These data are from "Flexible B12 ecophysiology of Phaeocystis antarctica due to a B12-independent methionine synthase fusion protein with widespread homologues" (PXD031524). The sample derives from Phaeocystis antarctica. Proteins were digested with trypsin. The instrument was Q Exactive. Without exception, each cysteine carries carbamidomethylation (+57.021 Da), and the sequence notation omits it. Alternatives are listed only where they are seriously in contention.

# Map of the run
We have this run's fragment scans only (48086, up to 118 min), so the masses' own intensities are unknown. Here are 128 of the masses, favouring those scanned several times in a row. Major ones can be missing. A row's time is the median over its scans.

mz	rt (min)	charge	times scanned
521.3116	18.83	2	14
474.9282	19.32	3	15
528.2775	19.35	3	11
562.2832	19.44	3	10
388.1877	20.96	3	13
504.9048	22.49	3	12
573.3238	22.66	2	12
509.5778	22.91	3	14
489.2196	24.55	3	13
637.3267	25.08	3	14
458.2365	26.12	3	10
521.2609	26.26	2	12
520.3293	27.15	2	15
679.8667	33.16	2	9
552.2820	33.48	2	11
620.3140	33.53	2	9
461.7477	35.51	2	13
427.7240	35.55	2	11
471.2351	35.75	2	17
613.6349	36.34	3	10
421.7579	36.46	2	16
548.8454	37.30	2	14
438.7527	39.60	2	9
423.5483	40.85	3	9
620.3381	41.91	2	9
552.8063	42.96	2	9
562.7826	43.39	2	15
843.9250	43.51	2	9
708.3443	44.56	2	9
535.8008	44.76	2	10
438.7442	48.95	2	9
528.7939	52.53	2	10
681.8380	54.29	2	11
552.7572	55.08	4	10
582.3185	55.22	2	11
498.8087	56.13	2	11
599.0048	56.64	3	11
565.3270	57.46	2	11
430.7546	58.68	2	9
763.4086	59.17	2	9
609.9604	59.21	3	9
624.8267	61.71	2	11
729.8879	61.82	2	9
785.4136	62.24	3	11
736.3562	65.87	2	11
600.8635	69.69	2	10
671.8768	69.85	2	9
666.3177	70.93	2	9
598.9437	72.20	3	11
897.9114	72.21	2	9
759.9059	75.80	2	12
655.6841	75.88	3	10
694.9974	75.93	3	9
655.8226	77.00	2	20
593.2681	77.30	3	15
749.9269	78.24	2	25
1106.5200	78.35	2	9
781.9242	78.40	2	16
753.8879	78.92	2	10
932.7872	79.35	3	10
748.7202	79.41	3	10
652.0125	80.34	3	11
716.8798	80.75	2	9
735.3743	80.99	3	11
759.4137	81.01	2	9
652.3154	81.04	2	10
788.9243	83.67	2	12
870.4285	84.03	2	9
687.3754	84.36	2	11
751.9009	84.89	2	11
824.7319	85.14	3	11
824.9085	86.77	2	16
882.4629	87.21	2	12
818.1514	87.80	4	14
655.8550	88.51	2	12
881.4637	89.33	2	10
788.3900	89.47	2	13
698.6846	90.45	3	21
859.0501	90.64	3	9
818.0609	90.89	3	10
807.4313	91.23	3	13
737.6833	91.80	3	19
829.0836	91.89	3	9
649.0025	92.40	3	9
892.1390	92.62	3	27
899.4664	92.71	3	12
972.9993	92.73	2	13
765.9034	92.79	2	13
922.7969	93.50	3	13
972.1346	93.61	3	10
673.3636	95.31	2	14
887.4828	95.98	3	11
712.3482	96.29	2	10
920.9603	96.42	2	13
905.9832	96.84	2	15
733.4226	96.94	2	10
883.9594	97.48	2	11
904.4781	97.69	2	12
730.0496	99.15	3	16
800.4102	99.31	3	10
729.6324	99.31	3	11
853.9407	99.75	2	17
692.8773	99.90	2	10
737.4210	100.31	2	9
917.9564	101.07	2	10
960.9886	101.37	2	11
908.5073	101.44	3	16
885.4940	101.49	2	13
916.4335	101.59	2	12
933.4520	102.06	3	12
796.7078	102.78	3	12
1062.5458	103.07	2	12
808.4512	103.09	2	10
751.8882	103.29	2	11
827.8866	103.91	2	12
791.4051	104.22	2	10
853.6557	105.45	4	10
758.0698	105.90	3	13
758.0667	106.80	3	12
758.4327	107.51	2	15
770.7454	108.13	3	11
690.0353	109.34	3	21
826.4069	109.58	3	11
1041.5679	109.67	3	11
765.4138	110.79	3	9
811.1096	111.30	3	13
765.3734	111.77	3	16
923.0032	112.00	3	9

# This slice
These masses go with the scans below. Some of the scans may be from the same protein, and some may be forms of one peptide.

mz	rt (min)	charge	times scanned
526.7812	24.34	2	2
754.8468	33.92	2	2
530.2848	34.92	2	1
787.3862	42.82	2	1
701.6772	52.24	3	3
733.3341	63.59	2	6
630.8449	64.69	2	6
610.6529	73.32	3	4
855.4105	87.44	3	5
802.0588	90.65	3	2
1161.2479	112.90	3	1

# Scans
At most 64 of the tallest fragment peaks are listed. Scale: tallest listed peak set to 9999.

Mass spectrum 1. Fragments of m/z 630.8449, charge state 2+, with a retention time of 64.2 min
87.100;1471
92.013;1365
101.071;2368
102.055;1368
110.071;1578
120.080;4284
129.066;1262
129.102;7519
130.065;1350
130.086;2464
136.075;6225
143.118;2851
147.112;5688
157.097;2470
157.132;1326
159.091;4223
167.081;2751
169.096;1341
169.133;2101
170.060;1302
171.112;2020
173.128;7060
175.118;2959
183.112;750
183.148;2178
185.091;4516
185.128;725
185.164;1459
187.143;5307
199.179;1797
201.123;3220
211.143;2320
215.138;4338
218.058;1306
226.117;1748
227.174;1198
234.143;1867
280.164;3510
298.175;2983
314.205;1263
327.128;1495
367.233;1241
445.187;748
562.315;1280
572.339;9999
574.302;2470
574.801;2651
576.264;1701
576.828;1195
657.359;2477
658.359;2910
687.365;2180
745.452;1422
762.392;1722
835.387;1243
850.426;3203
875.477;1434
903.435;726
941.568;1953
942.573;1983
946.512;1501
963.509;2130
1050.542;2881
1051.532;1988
Labelled peaks: {"147.112": "y1+ +K", "234.143": "y2+ +S", "572.339": "y6+", "687.365": "y7+ +D", "850.426": "y8+ +Y", "963.509": "y9+ +L", "1050.542": "y10+ +S", "574.302": "y11++ +P", "211.143": "b2+ +IP", "298.175": "b3+ +S", "129.102": "y1-H2O+", "130.086": "y1-NH3+", "280.164": "b3-H2O+", "183.148": "a2+", "226.117": "internal-PAG", "576.264": "internal-PSLYD", "136.075": "imm Y", "574.801": "y11++ iso1"}
Match: IPSLYDPAGLSK (firm)
From: Uncharacterized protein (PANT1444_LOCUS19382, A0A7S0I1K4)

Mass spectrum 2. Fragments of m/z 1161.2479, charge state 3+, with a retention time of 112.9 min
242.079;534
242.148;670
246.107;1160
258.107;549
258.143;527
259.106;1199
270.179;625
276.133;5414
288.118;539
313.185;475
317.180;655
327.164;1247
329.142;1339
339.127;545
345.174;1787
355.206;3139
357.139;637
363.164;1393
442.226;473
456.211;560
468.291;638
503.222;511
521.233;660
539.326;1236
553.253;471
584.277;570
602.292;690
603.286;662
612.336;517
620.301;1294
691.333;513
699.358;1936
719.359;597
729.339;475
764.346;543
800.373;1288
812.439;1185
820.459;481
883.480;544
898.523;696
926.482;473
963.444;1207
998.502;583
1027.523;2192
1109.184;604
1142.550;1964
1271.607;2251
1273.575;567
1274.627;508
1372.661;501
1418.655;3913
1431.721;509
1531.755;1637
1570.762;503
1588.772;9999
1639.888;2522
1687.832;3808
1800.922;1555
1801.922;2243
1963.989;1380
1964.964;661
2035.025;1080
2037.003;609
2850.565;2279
Labelled peaks: {"355.206": "y3+ +HAK", "468.291": "y4+ +I", "539.326": "y5+ +A", "699.358": "y6+ +C", "812.439": "y7+ +L", "926.482": "y8+ +N", "1027.523": "y9+ +T", "1142.550": "y10+ +D", "1271.607": "y11+ +E", "1418.655": "y12+ +F", "1531.755": "y13+ +L", "1588.772": "y14+ +G", "1687.832": "y15+ +V", "1800.922": "y16+ +L", "1963.989": "y17+ +Y", "2035.025": "y18+ +A", "1431.721": "y26++", "276.133": "b2+ +FQ", "363.164": "b3+ +S", "521.233": "b5+ +SA", "620.301": "b6+ +V", "719.359": "b7+ +V", "1570.762": "y14-H2O+", "259.106": "b2-NH3+", "503.222": "b5-H2O+", "602.292": "b6-H2O+", "242.148": "internal-LQ", "246.107": "internal-SSA", "258.107": "internal-QE", "258.143": "internal-SAV", "270.179": "internal-AVV", "288.118": "internal-EAS", "313.185": "internal-ALQ", "329.142": "internal-QEA", "345.174": "internal-SSAV", "442.226": "internal-ALQE", "1801.922": "y16+ iso1"}
Match: FQSSAVVALQEASEAYLVGLFEDTNLCAIHAK (firm)
From: Histone H3 (PANT1444_LOCUS19764, A0A7S0NEQ0)

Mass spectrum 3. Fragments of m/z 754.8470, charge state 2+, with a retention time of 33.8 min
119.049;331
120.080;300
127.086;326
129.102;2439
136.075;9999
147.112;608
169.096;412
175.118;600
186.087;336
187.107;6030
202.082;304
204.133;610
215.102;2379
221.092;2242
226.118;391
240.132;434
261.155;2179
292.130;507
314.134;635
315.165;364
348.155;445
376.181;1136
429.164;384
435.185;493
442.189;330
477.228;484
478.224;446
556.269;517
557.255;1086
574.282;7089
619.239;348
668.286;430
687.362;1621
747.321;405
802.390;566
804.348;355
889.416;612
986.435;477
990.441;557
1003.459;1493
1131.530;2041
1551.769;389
Labelled peaks: {"147.112": "y1+ +K", "261.155": "y2+ +N", "376.181": "y3+ +D", "477.228": "y4+ +T", "574.282": "y5+ +P", "687.362": "y6+ +L", "802.390": "y7+ +D", "889.416": "y8+ +S", "1003.459": "y9+ +N", "1131.530": "y11+ +GA", "215.102": "b2+ +DV", "435.185": "b4+ +YG", "129.102": "y1-H2O+", "556.269": "y5-H2O+", "557.255": "y5-NH3+", "986.435": "y9-NH3+", "187.107": "a2+", "186.087": "internal-AN", "202.082": "internal-NS", "221.092": "internal-YG", "292.130": "internal-YGA", "314.134": "internal-PTD", "136.075": "imm Y"}
Match: DVYGANSDLPTDNK (firm)
From: Uncharacterized protein (PANT1444_LOCUS4336, A0A7S0E676)

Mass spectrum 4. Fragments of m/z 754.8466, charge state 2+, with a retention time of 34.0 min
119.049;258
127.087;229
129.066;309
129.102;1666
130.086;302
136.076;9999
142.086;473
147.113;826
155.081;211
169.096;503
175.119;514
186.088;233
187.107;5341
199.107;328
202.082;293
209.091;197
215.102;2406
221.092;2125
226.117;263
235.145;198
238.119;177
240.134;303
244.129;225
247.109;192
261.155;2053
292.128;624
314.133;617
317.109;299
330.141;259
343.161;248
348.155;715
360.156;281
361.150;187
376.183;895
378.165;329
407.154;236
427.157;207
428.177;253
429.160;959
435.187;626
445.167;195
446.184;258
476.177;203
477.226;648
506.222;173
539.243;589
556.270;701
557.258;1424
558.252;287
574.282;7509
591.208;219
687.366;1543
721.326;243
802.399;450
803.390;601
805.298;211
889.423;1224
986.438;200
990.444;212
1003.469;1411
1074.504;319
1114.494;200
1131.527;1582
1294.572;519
Same precursor as scan 3 and at about the same time. The peaks in common include scan 3's y3+, y4+, y5+, y6+, y7+, y8+, y9+ and y11+.
Labelled peaks: {"147.113": "y1+ +K", "261.155": "y2+ +N", "376.183": "y3+ +D", "477.226": "y4+ +T", "574.282": "y5+ +P", "687.366": "y6+ +L", "802.399": "y7+ +D", "889.423": "y8+ +S", "1003.469": "y9+ +N", "1074.504": "y10+ +A", "1131.527": "y11+ +G", "215.102": "b2+ +DV", "378.165": "b3+ +Y", "435.187": "b4+ +G", "506.222": "b5+ +A", "129.102": "y1-H2O+", "130.086": "y1-NH3+", "244.129": "y2-NH3+", "556.270": "y5-H2O+", "557.258": "y5-NH3+", "986.438": "y9-NH3+", "1114.494": "y11-NH3+", "360.156": "b3-H2O+", "805.298": "b8-NH3+", "187.107": "a2+", "129.066": "internal-GA", "186.088": "internal-AN", "199.107": "internal-PT", "202.082": "internal-NS", "221.092": "internal-YG", "292.128": "internal-YGA", "314.133": "internal-PTD", "317.109": "internal-NSD", "330.141": "internal-GANS", "428.177": "internal-PTDN", "136.076": "imm Y"}
Match: DVYGANSDLPTDNK (firm)
From: Uncharacterized protein (PANT1444_LOCUS4336, A0A7S0E676)

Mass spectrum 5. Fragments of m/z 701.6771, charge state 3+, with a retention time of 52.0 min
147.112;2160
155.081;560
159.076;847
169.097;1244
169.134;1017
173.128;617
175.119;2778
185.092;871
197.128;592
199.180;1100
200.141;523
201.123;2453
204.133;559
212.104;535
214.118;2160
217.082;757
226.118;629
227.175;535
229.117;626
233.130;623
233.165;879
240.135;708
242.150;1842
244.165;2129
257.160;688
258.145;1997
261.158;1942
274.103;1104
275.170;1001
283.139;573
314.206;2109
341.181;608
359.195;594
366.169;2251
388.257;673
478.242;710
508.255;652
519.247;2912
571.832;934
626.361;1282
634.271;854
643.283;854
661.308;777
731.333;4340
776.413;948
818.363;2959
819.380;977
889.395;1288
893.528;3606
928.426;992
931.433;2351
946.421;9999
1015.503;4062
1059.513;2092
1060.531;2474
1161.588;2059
Labelled peaks: {"175.119": "y1+ +R", "519.247": "y4+ +ETN", "634.271": "y5+ +D", "731.333": "y6+ +P", "366.169": "y6++", "818.363": "y7+ +S", "889.395": "y8+ +A", "946.421": "y9+ +G", "1059.513": "y10+ +L", "214.118": "b3+ +AAA", "661.308": "b8+", "931.433": "b11+ +AAQ", "928.426": "y9-H2O+", "643.283": "b8-H2O+", "159.076": "internal-TG", "185.092": "internal-SP", "199.180": "internal-LL-CO", "227.175": "internal-LL", "242.150": "internal-QL"}
Match: AAAATGAM[+15.9949]AAQLLGASPDETNR (firm)
From: Uncharacterized protein (PANT1444_LOCUS19099, A0A7S0I0T5)

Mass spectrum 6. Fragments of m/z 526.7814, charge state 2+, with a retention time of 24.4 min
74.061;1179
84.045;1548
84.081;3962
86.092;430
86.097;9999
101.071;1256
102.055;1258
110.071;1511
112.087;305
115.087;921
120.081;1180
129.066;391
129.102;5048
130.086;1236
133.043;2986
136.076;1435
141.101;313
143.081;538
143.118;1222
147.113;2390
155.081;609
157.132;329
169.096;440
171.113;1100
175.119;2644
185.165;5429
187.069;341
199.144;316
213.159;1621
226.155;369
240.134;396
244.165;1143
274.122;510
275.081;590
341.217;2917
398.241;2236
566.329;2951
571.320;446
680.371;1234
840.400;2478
Labelled peaks: {"147.113": "y1+ +K", "244.165": "y2+ +P", "341.217": "y3+ +P", "398.241": "y4+ +G", "566.329": "y6+ +PA", "680.371": "y7+ +N", "840.400": "y8+ +C", "213.159": "b2+ +VL", "129.102": "y1-H2O+", "130.086": "y1-NH3+", "226.155": "y2-H2O+", "185.165": "a2+", "101.071": "internal-AG-CO", "129.066": "internal-AG", "141.101": "internal-PA-CO", "155.081": "internal-GP", "169.096": "internal-PA", "274.122": "internal-LC", "275.081": "internal-CN", "84.081": "imm K-NH3", "86.097": "imm L/I", "133.043": "imm C(cam)"}
Match: VLCNPAGPPK (firm)
From: Lactate/malate dehydrogenase C-terminal domain-containing protein (PANT1444_LOCUS18925, A0A7S0NDM3)

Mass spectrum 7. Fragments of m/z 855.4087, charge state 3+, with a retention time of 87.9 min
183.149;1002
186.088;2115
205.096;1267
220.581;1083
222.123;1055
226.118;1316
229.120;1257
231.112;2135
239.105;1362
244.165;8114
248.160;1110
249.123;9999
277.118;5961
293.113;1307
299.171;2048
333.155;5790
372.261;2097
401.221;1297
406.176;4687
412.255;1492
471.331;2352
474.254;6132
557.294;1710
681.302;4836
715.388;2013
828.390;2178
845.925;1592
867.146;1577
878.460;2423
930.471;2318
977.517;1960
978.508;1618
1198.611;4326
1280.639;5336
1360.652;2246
Labelled peaks: {"244.165": "y2+ +PK", "372.261": "y3+ +K", "471.331": "y4+ +V", "715.388": "y6+ +ED", "878.460": "y7+ +Y", "977.517": "y8+ +V", "1280.639": "y11+ +TSD", "277.118": "b2+ +EF", "406.176": "b3-H2O+", "249.123": "a2+", "186.088": "internal-GQ", "205.096": "internal-FG", "293.113": "internal-YE", "299.171": "internal-GQL", "333.155": "internal-FGQ", "412.255": "internal-GQLL"}
Match: EFFGQLLSSQM[+15.9949]TSDVYEDVKPK (good)
From: Uncharacterized protein (PANT1444_LOCUS4336, A0A7S0E676)

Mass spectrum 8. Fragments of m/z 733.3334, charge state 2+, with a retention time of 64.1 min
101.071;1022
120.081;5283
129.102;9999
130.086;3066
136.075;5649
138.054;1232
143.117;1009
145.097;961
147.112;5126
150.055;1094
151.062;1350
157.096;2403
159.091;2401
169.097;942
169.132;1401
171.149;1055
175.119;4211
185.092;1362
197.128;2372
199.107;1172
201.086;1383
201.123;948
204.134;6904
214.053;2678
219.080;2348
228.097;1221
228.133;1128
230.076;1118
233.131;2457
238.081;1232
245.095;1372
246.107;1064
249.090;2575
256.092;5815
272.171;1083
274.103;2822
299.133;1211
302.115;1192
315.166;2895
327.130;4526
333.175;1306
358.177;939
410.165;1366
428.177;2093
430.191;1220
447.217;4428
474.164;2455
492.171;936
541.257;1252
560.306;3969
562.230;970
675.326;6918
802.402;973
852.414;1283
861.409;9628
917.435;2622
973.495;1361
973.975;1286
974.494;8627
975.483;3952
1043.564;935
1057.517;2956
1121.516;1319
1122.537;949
Labelled peaks: {"147.112": "y1+ +K", "204.134": "y2+ +G", "333.175": "y3+ +E", "447.217": "y4+ +N", "560.306": "y5+ +L", "675.326": "y6+ +D", "861.409": "y7+ +W", "974.494": "y8+ +L", "1121.516": "y9+ +M[+15.9949]", "274.103": "b3+ +DGT", "492.171": "b5+ +AM[+15.9949]", "129.102": "y1-H2O+", "130.086": "y1-NH3+", "315.166": "y3-H2O+", "430.191": "y4-NH3+", "256.092": "b3-H2O+", "327.130": "b4-H2O+", "428.177": "b5-CH4SO+", "474.164": "b5-H2O+", "541.257": "b6-CH4SO+", "246.107": "a3+", "219.080": "internal-AM[+15.9949]", "228.133": "internal-LN", "562.230": "internal-M[+15.9949]LWD", "159.091": "imm W"}
Match: DGTAM[+15.9949]LWDLNEGK (firm)
From: Guanine nucleotide-binding protein subunit beta-like protein (PANT1444_LOCUS20531, A0A7S0I4M9)

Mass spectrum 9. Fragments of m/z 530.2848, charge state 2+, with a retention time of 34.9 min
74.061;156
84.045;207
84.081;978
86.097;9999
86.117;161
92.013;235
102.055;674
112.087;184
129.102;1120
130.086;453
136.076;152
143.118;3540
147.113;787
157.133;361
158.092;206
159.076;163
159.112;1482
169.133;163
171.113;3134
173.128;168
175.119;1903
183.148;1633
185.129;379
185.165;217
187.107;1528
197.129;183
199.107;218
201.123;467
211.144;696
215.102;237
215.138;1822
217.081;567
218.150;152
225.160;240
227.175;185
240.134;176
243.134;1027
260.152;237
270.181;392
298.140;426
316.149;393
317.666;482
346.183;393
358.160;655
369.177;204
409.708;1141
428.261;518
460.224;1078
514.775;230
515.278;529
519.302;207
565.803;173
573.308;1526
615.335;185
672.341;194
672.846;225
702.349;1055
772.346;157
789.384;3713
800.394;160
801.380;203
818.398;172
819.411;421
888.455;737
Labelled peaks: {"175.119": "y1+ +R", "346.183": "y3+ +NG", "460.224": "y4+ +N", "573.308": "y5+ +I", "702.349": "y6+ +E", "227.175": "b2+ +LL", "158.092": "y1-NH3+", "84.045": "imm E-H2O", "86.097": "imm L/I", "102.055": "imm E", "112.087": "imm R-NH3"}
Match: LLMEINNGR (firm)
From: Uncharacterized protein (PANT1444_LOCUS19382, A0A7S0I1K4)

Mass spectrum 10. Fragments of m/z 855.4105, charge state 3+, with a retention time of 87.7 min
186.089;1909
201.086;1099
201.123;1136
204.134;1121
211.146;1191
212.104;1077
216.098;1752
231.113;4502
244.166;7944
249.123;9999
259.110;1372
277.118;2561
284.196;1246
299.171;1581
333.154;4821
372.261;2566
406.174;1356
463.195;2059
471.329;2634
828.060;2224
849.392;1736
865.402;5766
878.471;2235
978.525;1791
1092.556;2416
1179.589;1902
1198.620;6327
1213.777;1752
The same precursor as scan 7 and at about the same time. The peaks in common include that scan's b2+, y2+, y3+ and y4+.
Labelled peaks: {"244.166": "y2+ +PK", "372.261": "y3+ +K", "471.329": "y4+ +V", "1092.556": "y9+", "1179.589": "y10+ +S", "865.402": "y15++", "277.118": "b2+ +EF", "259.110": "b2-H2O+", "406.174": "b3-H2O+", "463.195": "b4-H2O+", "249.123": "a2+", "186.089": "internal-GQ", "201.123": "internal-LS", "216.098": "internal-SQ", "299.171": "internal-GQL", "333.154": "internal-FGQ"}
Match: EFFGQLLSSQM[+15.9949]TSDVYEDVKPK (good)
From: Uncharacterized protein (PANT1444_LOCUS4336, A0A7S0E676)

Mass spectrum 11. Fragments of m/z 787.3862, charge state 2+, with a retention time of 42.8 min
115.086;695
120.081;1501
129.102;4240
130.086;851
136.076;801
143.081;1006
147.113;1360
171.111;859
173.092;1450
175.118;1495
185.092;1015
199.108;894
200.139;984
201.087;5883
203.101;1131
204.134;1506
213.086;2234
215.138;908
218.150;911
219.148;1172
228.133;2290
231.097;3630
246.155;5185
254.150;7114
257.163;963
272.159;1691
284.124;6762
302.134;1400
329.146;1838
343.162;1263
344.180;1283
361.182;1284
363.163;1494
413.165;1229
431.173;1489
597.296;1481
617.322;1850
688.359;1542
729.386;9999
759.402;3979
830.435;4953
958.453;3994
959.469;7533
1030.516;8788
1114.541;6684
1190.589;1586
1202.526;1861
Labelled peaks: nothing assigned
Match: no confident match

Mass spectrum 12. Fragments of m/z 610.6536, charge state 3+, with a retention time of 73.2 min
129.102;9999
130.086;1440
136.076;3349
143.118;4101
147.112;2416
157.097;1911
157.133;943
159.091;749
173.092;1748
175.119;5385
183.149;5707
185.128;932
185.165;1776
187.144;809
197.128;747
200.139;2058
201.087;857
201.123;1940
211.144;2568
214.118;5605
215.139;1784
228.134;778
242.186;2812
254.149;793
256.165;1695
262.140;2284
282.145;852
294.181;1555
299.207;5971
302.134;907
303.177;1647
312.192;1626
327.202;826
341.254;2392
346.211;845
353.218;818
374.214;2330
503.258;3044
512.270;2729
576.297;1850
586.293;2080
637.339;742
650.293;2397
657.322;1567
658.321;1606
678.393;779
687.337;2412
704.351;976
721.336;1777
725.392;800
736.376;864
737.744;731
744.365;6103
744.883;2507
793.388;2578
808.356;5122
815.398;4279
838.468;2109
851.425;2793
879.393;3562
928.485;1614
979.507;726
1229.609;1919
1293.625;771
Labelled peaks: {"175.119": "y1+ +R", "303.177": "y2+ +Q", "374.214": "y3+ +A", "503.258": "y4+ +E", "650.293": "y5+ +M[+15.9949]", "721.336": "y6+ +A", "808.356": "y7+ +S", "879.393": "y8+ +A", "1293.625": "y12+", "157.097": "b2+ +VG", "214.118": "b3+ +G", "327.202": "b4+ +I", "838.468": "b9+", "586.293": "y5-CH4SO+", "744.365": "y7-CH4SO+", "815.398": "y8-CH4SO+", "928.485": "y9-CH4SO+", "1229.609": "y12-CH4SO+", "129.102": "a2+", "299.207": "a4+", "228.134": "internal-GGI", "294.181": "internal-PIT-H2O", "302.134": "internal-TAE", "312.192": "internal-PIT", "512.270": "internal-PITAE"}
Match: VGGIPITAELASAM[+15.9949]EAQR (firm)
From: Lactate/malate dehydrogenase C-terminal domain-containing protein (PANT1444_LOCUS18925, A0A7S0NDM3)

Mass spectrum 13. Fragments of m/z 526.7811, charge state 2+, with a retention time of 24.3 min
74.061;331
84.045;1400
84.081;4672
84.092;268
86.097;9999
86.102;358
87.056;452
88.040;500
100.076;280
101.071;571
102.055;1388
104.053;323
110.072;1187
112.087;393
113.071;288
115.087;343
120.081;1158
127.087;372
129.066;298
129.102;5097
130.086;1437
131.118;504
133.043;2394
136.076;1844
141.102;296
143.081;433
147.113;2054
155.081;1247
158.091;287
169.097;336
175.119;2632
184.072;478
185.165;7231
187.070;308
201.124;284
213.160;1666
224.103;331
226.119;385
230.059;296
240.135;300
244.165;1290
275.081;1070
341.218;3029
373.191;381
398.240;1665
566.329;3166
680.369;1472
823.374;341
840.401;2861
The same precursor as scan 6 and at about the same time. Recurring here: that scan's b2+, y1+, y2+, y3+, y4+, y6+, y7+ and y8+.
Labelled peaks: {"147.113": "y1+ +K", "244.165": "y2+ +P", "341.218": "y3+ +P", "398.240": "y4+ +G", "566.329": "y6+ +PA", "680.369": "y7+ +N", "840.401": "y8+ +C", "213.160": "b2+ +VL", "373.191": "b3+ +C", "129.102": "y1-H2O+", "130.086": "y1-NH3+", "823.374": "y8-NH3+", "185.165": "a2+", "101.071": "internal-AG-CO", "127.087": "internal-GP-CO", "129.066": "internal-AG", "141.102": "internal-PA-CO", "155.081": "internal-GP", "169.097": "internal-PA", "226.119": "internal-PAG", "275.081": "internal-CN", "84.081": "imm K-NH3", "86.097": "imm L/I", "87.056": "imm N", "133.043": "imm C(cam)"}
Match: VLCNPAGPPK (firm)
From: Lactate/malate dehydrogenase C-terminal domain-containing protein (PANT1444_LOCUS18925, A0A7S0NDM3)

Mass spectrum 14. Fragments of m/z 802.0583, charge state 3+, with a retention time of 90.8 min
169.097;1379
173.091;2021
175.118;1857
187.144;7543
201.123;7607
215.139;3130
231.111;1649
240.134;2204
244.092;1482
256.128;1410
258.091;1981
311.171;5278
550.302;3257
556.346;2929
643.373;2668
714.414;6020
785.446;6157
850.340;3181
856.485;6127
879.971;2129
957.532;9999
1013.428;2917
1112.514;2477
Labelled peaks: {"556.346": "y6+", "643.373": "y7+ +S", "714.414": "y8+ +A", "785.446": "y9+ +A", "856.485": "y10+ +A", "957.532": "y11+ +T", "850.340": "b7+", "201.123": "a2+", "169.097": "internal-PA", "173.091": "internal-TA", "240.134": "internal-PAA", "244.092": "internal-QD", "256.128": "internal-ASP", "258.091": "internal-PC", "311.171": "internal-PAAA"}
Match: DLQDCAFPCLAGVTAAASPAAAVK (good)
From: Lactate/malate dehydrogenase C-terminal domain-containing protein (PANT1444_LOCUS18925, A0A7S0NDM3)

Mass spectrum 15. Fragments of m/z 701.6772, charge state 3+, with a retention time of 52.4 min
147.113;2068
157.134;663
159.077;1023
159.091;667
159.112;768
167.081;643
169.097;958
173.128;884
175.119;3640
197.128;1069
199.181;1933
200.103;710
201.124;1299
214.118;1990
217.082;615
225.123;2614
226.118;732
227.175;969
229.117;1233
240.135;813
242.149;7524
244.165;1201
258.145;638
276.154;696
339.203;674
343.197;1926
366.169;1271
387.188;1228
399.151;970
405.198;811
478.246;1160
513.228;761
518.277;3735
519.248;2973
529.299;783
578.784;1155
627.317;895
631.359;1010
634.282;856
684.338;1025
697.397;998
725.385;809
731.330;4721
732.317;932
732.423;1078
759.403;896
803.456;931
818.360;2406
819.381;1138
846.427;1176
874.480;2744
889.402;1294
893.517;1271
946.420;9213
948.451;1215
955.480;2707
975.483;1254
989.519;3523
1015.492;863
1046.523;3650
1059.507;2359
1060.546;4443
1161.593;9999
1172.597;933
The same precursor as scan 5 and at about the same time. The peaks in common include scan 5's y4+, y5+, y6+, y6++, y7+, y8+, y9+ and y10+.
Labelled peaks: {"175.119": "y1+ +R", "519.248": "y4+ +ETN", "634.282": "y5+ +D", "731.330": "y6+ +P", "366.169": "y6++", "818.360": "y7+ +S", "889.402": "y8+ +A", "946.420": "y9+ +G", "1059.507": "y10+ +L", "1172.597": "y11+ +L", "214.118": "b3+ +AAA", "242.149": "internal-LGA"}
Match: AAAATGAM[+15.9949]AAQLLGASPDETNR (good)
From: Uncharacterized protein (PANT1444_LOCUS19099, A0A7S0I0T5)

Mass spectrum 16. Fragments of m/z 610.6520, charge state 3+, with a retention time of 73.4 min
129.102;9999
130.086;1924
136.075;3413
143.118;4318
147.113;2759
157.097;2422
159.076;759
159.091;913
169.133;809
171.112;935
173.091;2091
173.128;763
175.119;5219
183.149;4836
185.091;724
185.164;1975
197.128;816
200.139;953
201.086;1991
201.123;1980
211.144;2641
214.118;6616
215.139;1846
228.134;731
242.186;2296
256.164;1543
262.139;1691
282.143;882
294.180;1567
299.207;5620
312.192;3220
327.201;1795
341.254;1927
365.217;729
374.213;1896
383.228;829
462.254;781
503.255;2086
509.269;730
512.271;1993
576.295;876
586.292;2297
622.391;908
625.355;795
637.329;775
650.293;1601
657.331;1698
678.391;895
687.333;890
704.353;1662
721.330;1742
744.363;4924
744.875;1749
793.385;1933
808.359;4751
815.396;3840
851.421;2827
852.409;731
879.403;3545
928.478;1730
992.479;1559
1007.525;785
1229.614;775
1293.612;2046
The same precursor as scan 12 and at about the same time. Recurring here: that scan's y1+, y3+, y4+, y5+, y6+, y7+, y8+ and y12+.
Labelled peaks: {"175.119": "y1+ +R", "374.213": "y3+ +AQ", "503.255": "y4+ +E", "650.293": "y5+ +M[+15.9949]", "721.330": "y6+ +A", "808.359": "y7+ +S", "879.403": "y8+ +A", "992.479": "y9+ +L", "1293.612": "y12+ +TAE", "157.097": "b2+ +VG", "214.118": "b3+ +G", "327.201": "b4+ +I", "586.292": "y5-CH4SO+", "657.331": "y6-CH4SO+", "744.363": "y7-CH4SO+", "815.396": "y8-CH4SO+", "928.478": "y9-CH4SO+", "1229.614": "y12-CH4SO+", "129.102": "a2+", "299.207": "a4+", "228.134": "internal-GGI", "294.180": "internal-PIT-H2O", "312.192": "internal-PIT", "383.228": "internal-PITA", "512.271": "internal-PITAE", "625.355": "internal-PITAEL"}
Match: VGGIPITAELASAM[+15.9949]EAQR (firm)
From: Lactate/malate dehydrogenase C-terminal domain-containing protein (PANT1444_LOCUS18925, A0A7S0NDM3)

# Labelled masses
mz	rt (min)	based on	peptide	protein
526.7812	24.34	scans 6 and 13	VLCNPAGPPK	Lactate/malate dehydrogenase C-terminal domain-containing protein (A0A7S0NDM3)
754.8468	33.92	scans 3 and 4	DVYGANSDLPTDNK	Uncharacterized protein (A0A7S0E676)
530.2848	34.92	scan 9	LLMEINNGR	Uncharacterized protein (A0A7S0I1K4)
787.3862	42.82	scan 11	unlabelled	-
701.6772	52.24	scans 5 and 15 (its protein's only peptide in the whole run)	AAAATGAM[+15.9949]AAQLLGASPDETNR	Uncharacterized protein (A0A7S0I0T5) (rests on one peptide)
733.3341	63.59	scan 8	DGTAM[+15.9949]LWDLNEGK	Guanine nucleotide-binding protein subunit beta-like protein (A0A7S0I4M9)
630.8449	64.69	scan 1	IPSLYDPAGLSK	Uncharacterized protein (A0A7S0I1K4)
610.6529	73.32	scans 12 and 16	VGGIPITAELASAM[+15.9949]EAQR	Lactate/malate dehydrogenase C-terminal domain-containing protein (A0A7S0NDM3)
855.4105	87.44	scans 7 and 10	EFFGQLLSSQM[+15.9949]TSDVYEDVKPK	Uncharacterized protein (A0A7S0E676)
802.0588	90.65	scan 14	DLQDCAFPCLAGVTAAASPAAAVK	Lactate/malate dehydrogenase C-terminal domain-containing protein (A0A7S0NDM3)
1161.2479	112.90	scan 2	FQSSAVVALQEASEAYLVGLFEDTNLCAIHAK	Histone H3 (A0A7S0NEQ0)

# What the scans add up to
- Scans 1 and 9: 2 peptides of Uncharacterized protein (PANT1444_LOCUS19382, A0A7S0I1K4). These scans cover residues 162-173 and 184-192 of its 229 residues.
- Scans 3, 4, 7 and 10: 2 peptides of Uncharacterized protein (PANT1444_LOCUS4336, A0A7S0E676). These scans cover residues 58-71 and 176-197 of its 283 residues.
- Scans 6, 12, 13, 14 and 16: 3 peptides of Lactate/malate dehydrogenase C-terminal domain-containing protein (PANT1444_LOCUS18925, A0A7S0NDM3). These scans cover residues 78-87, 132-155 and 322-339 of its 344 residues.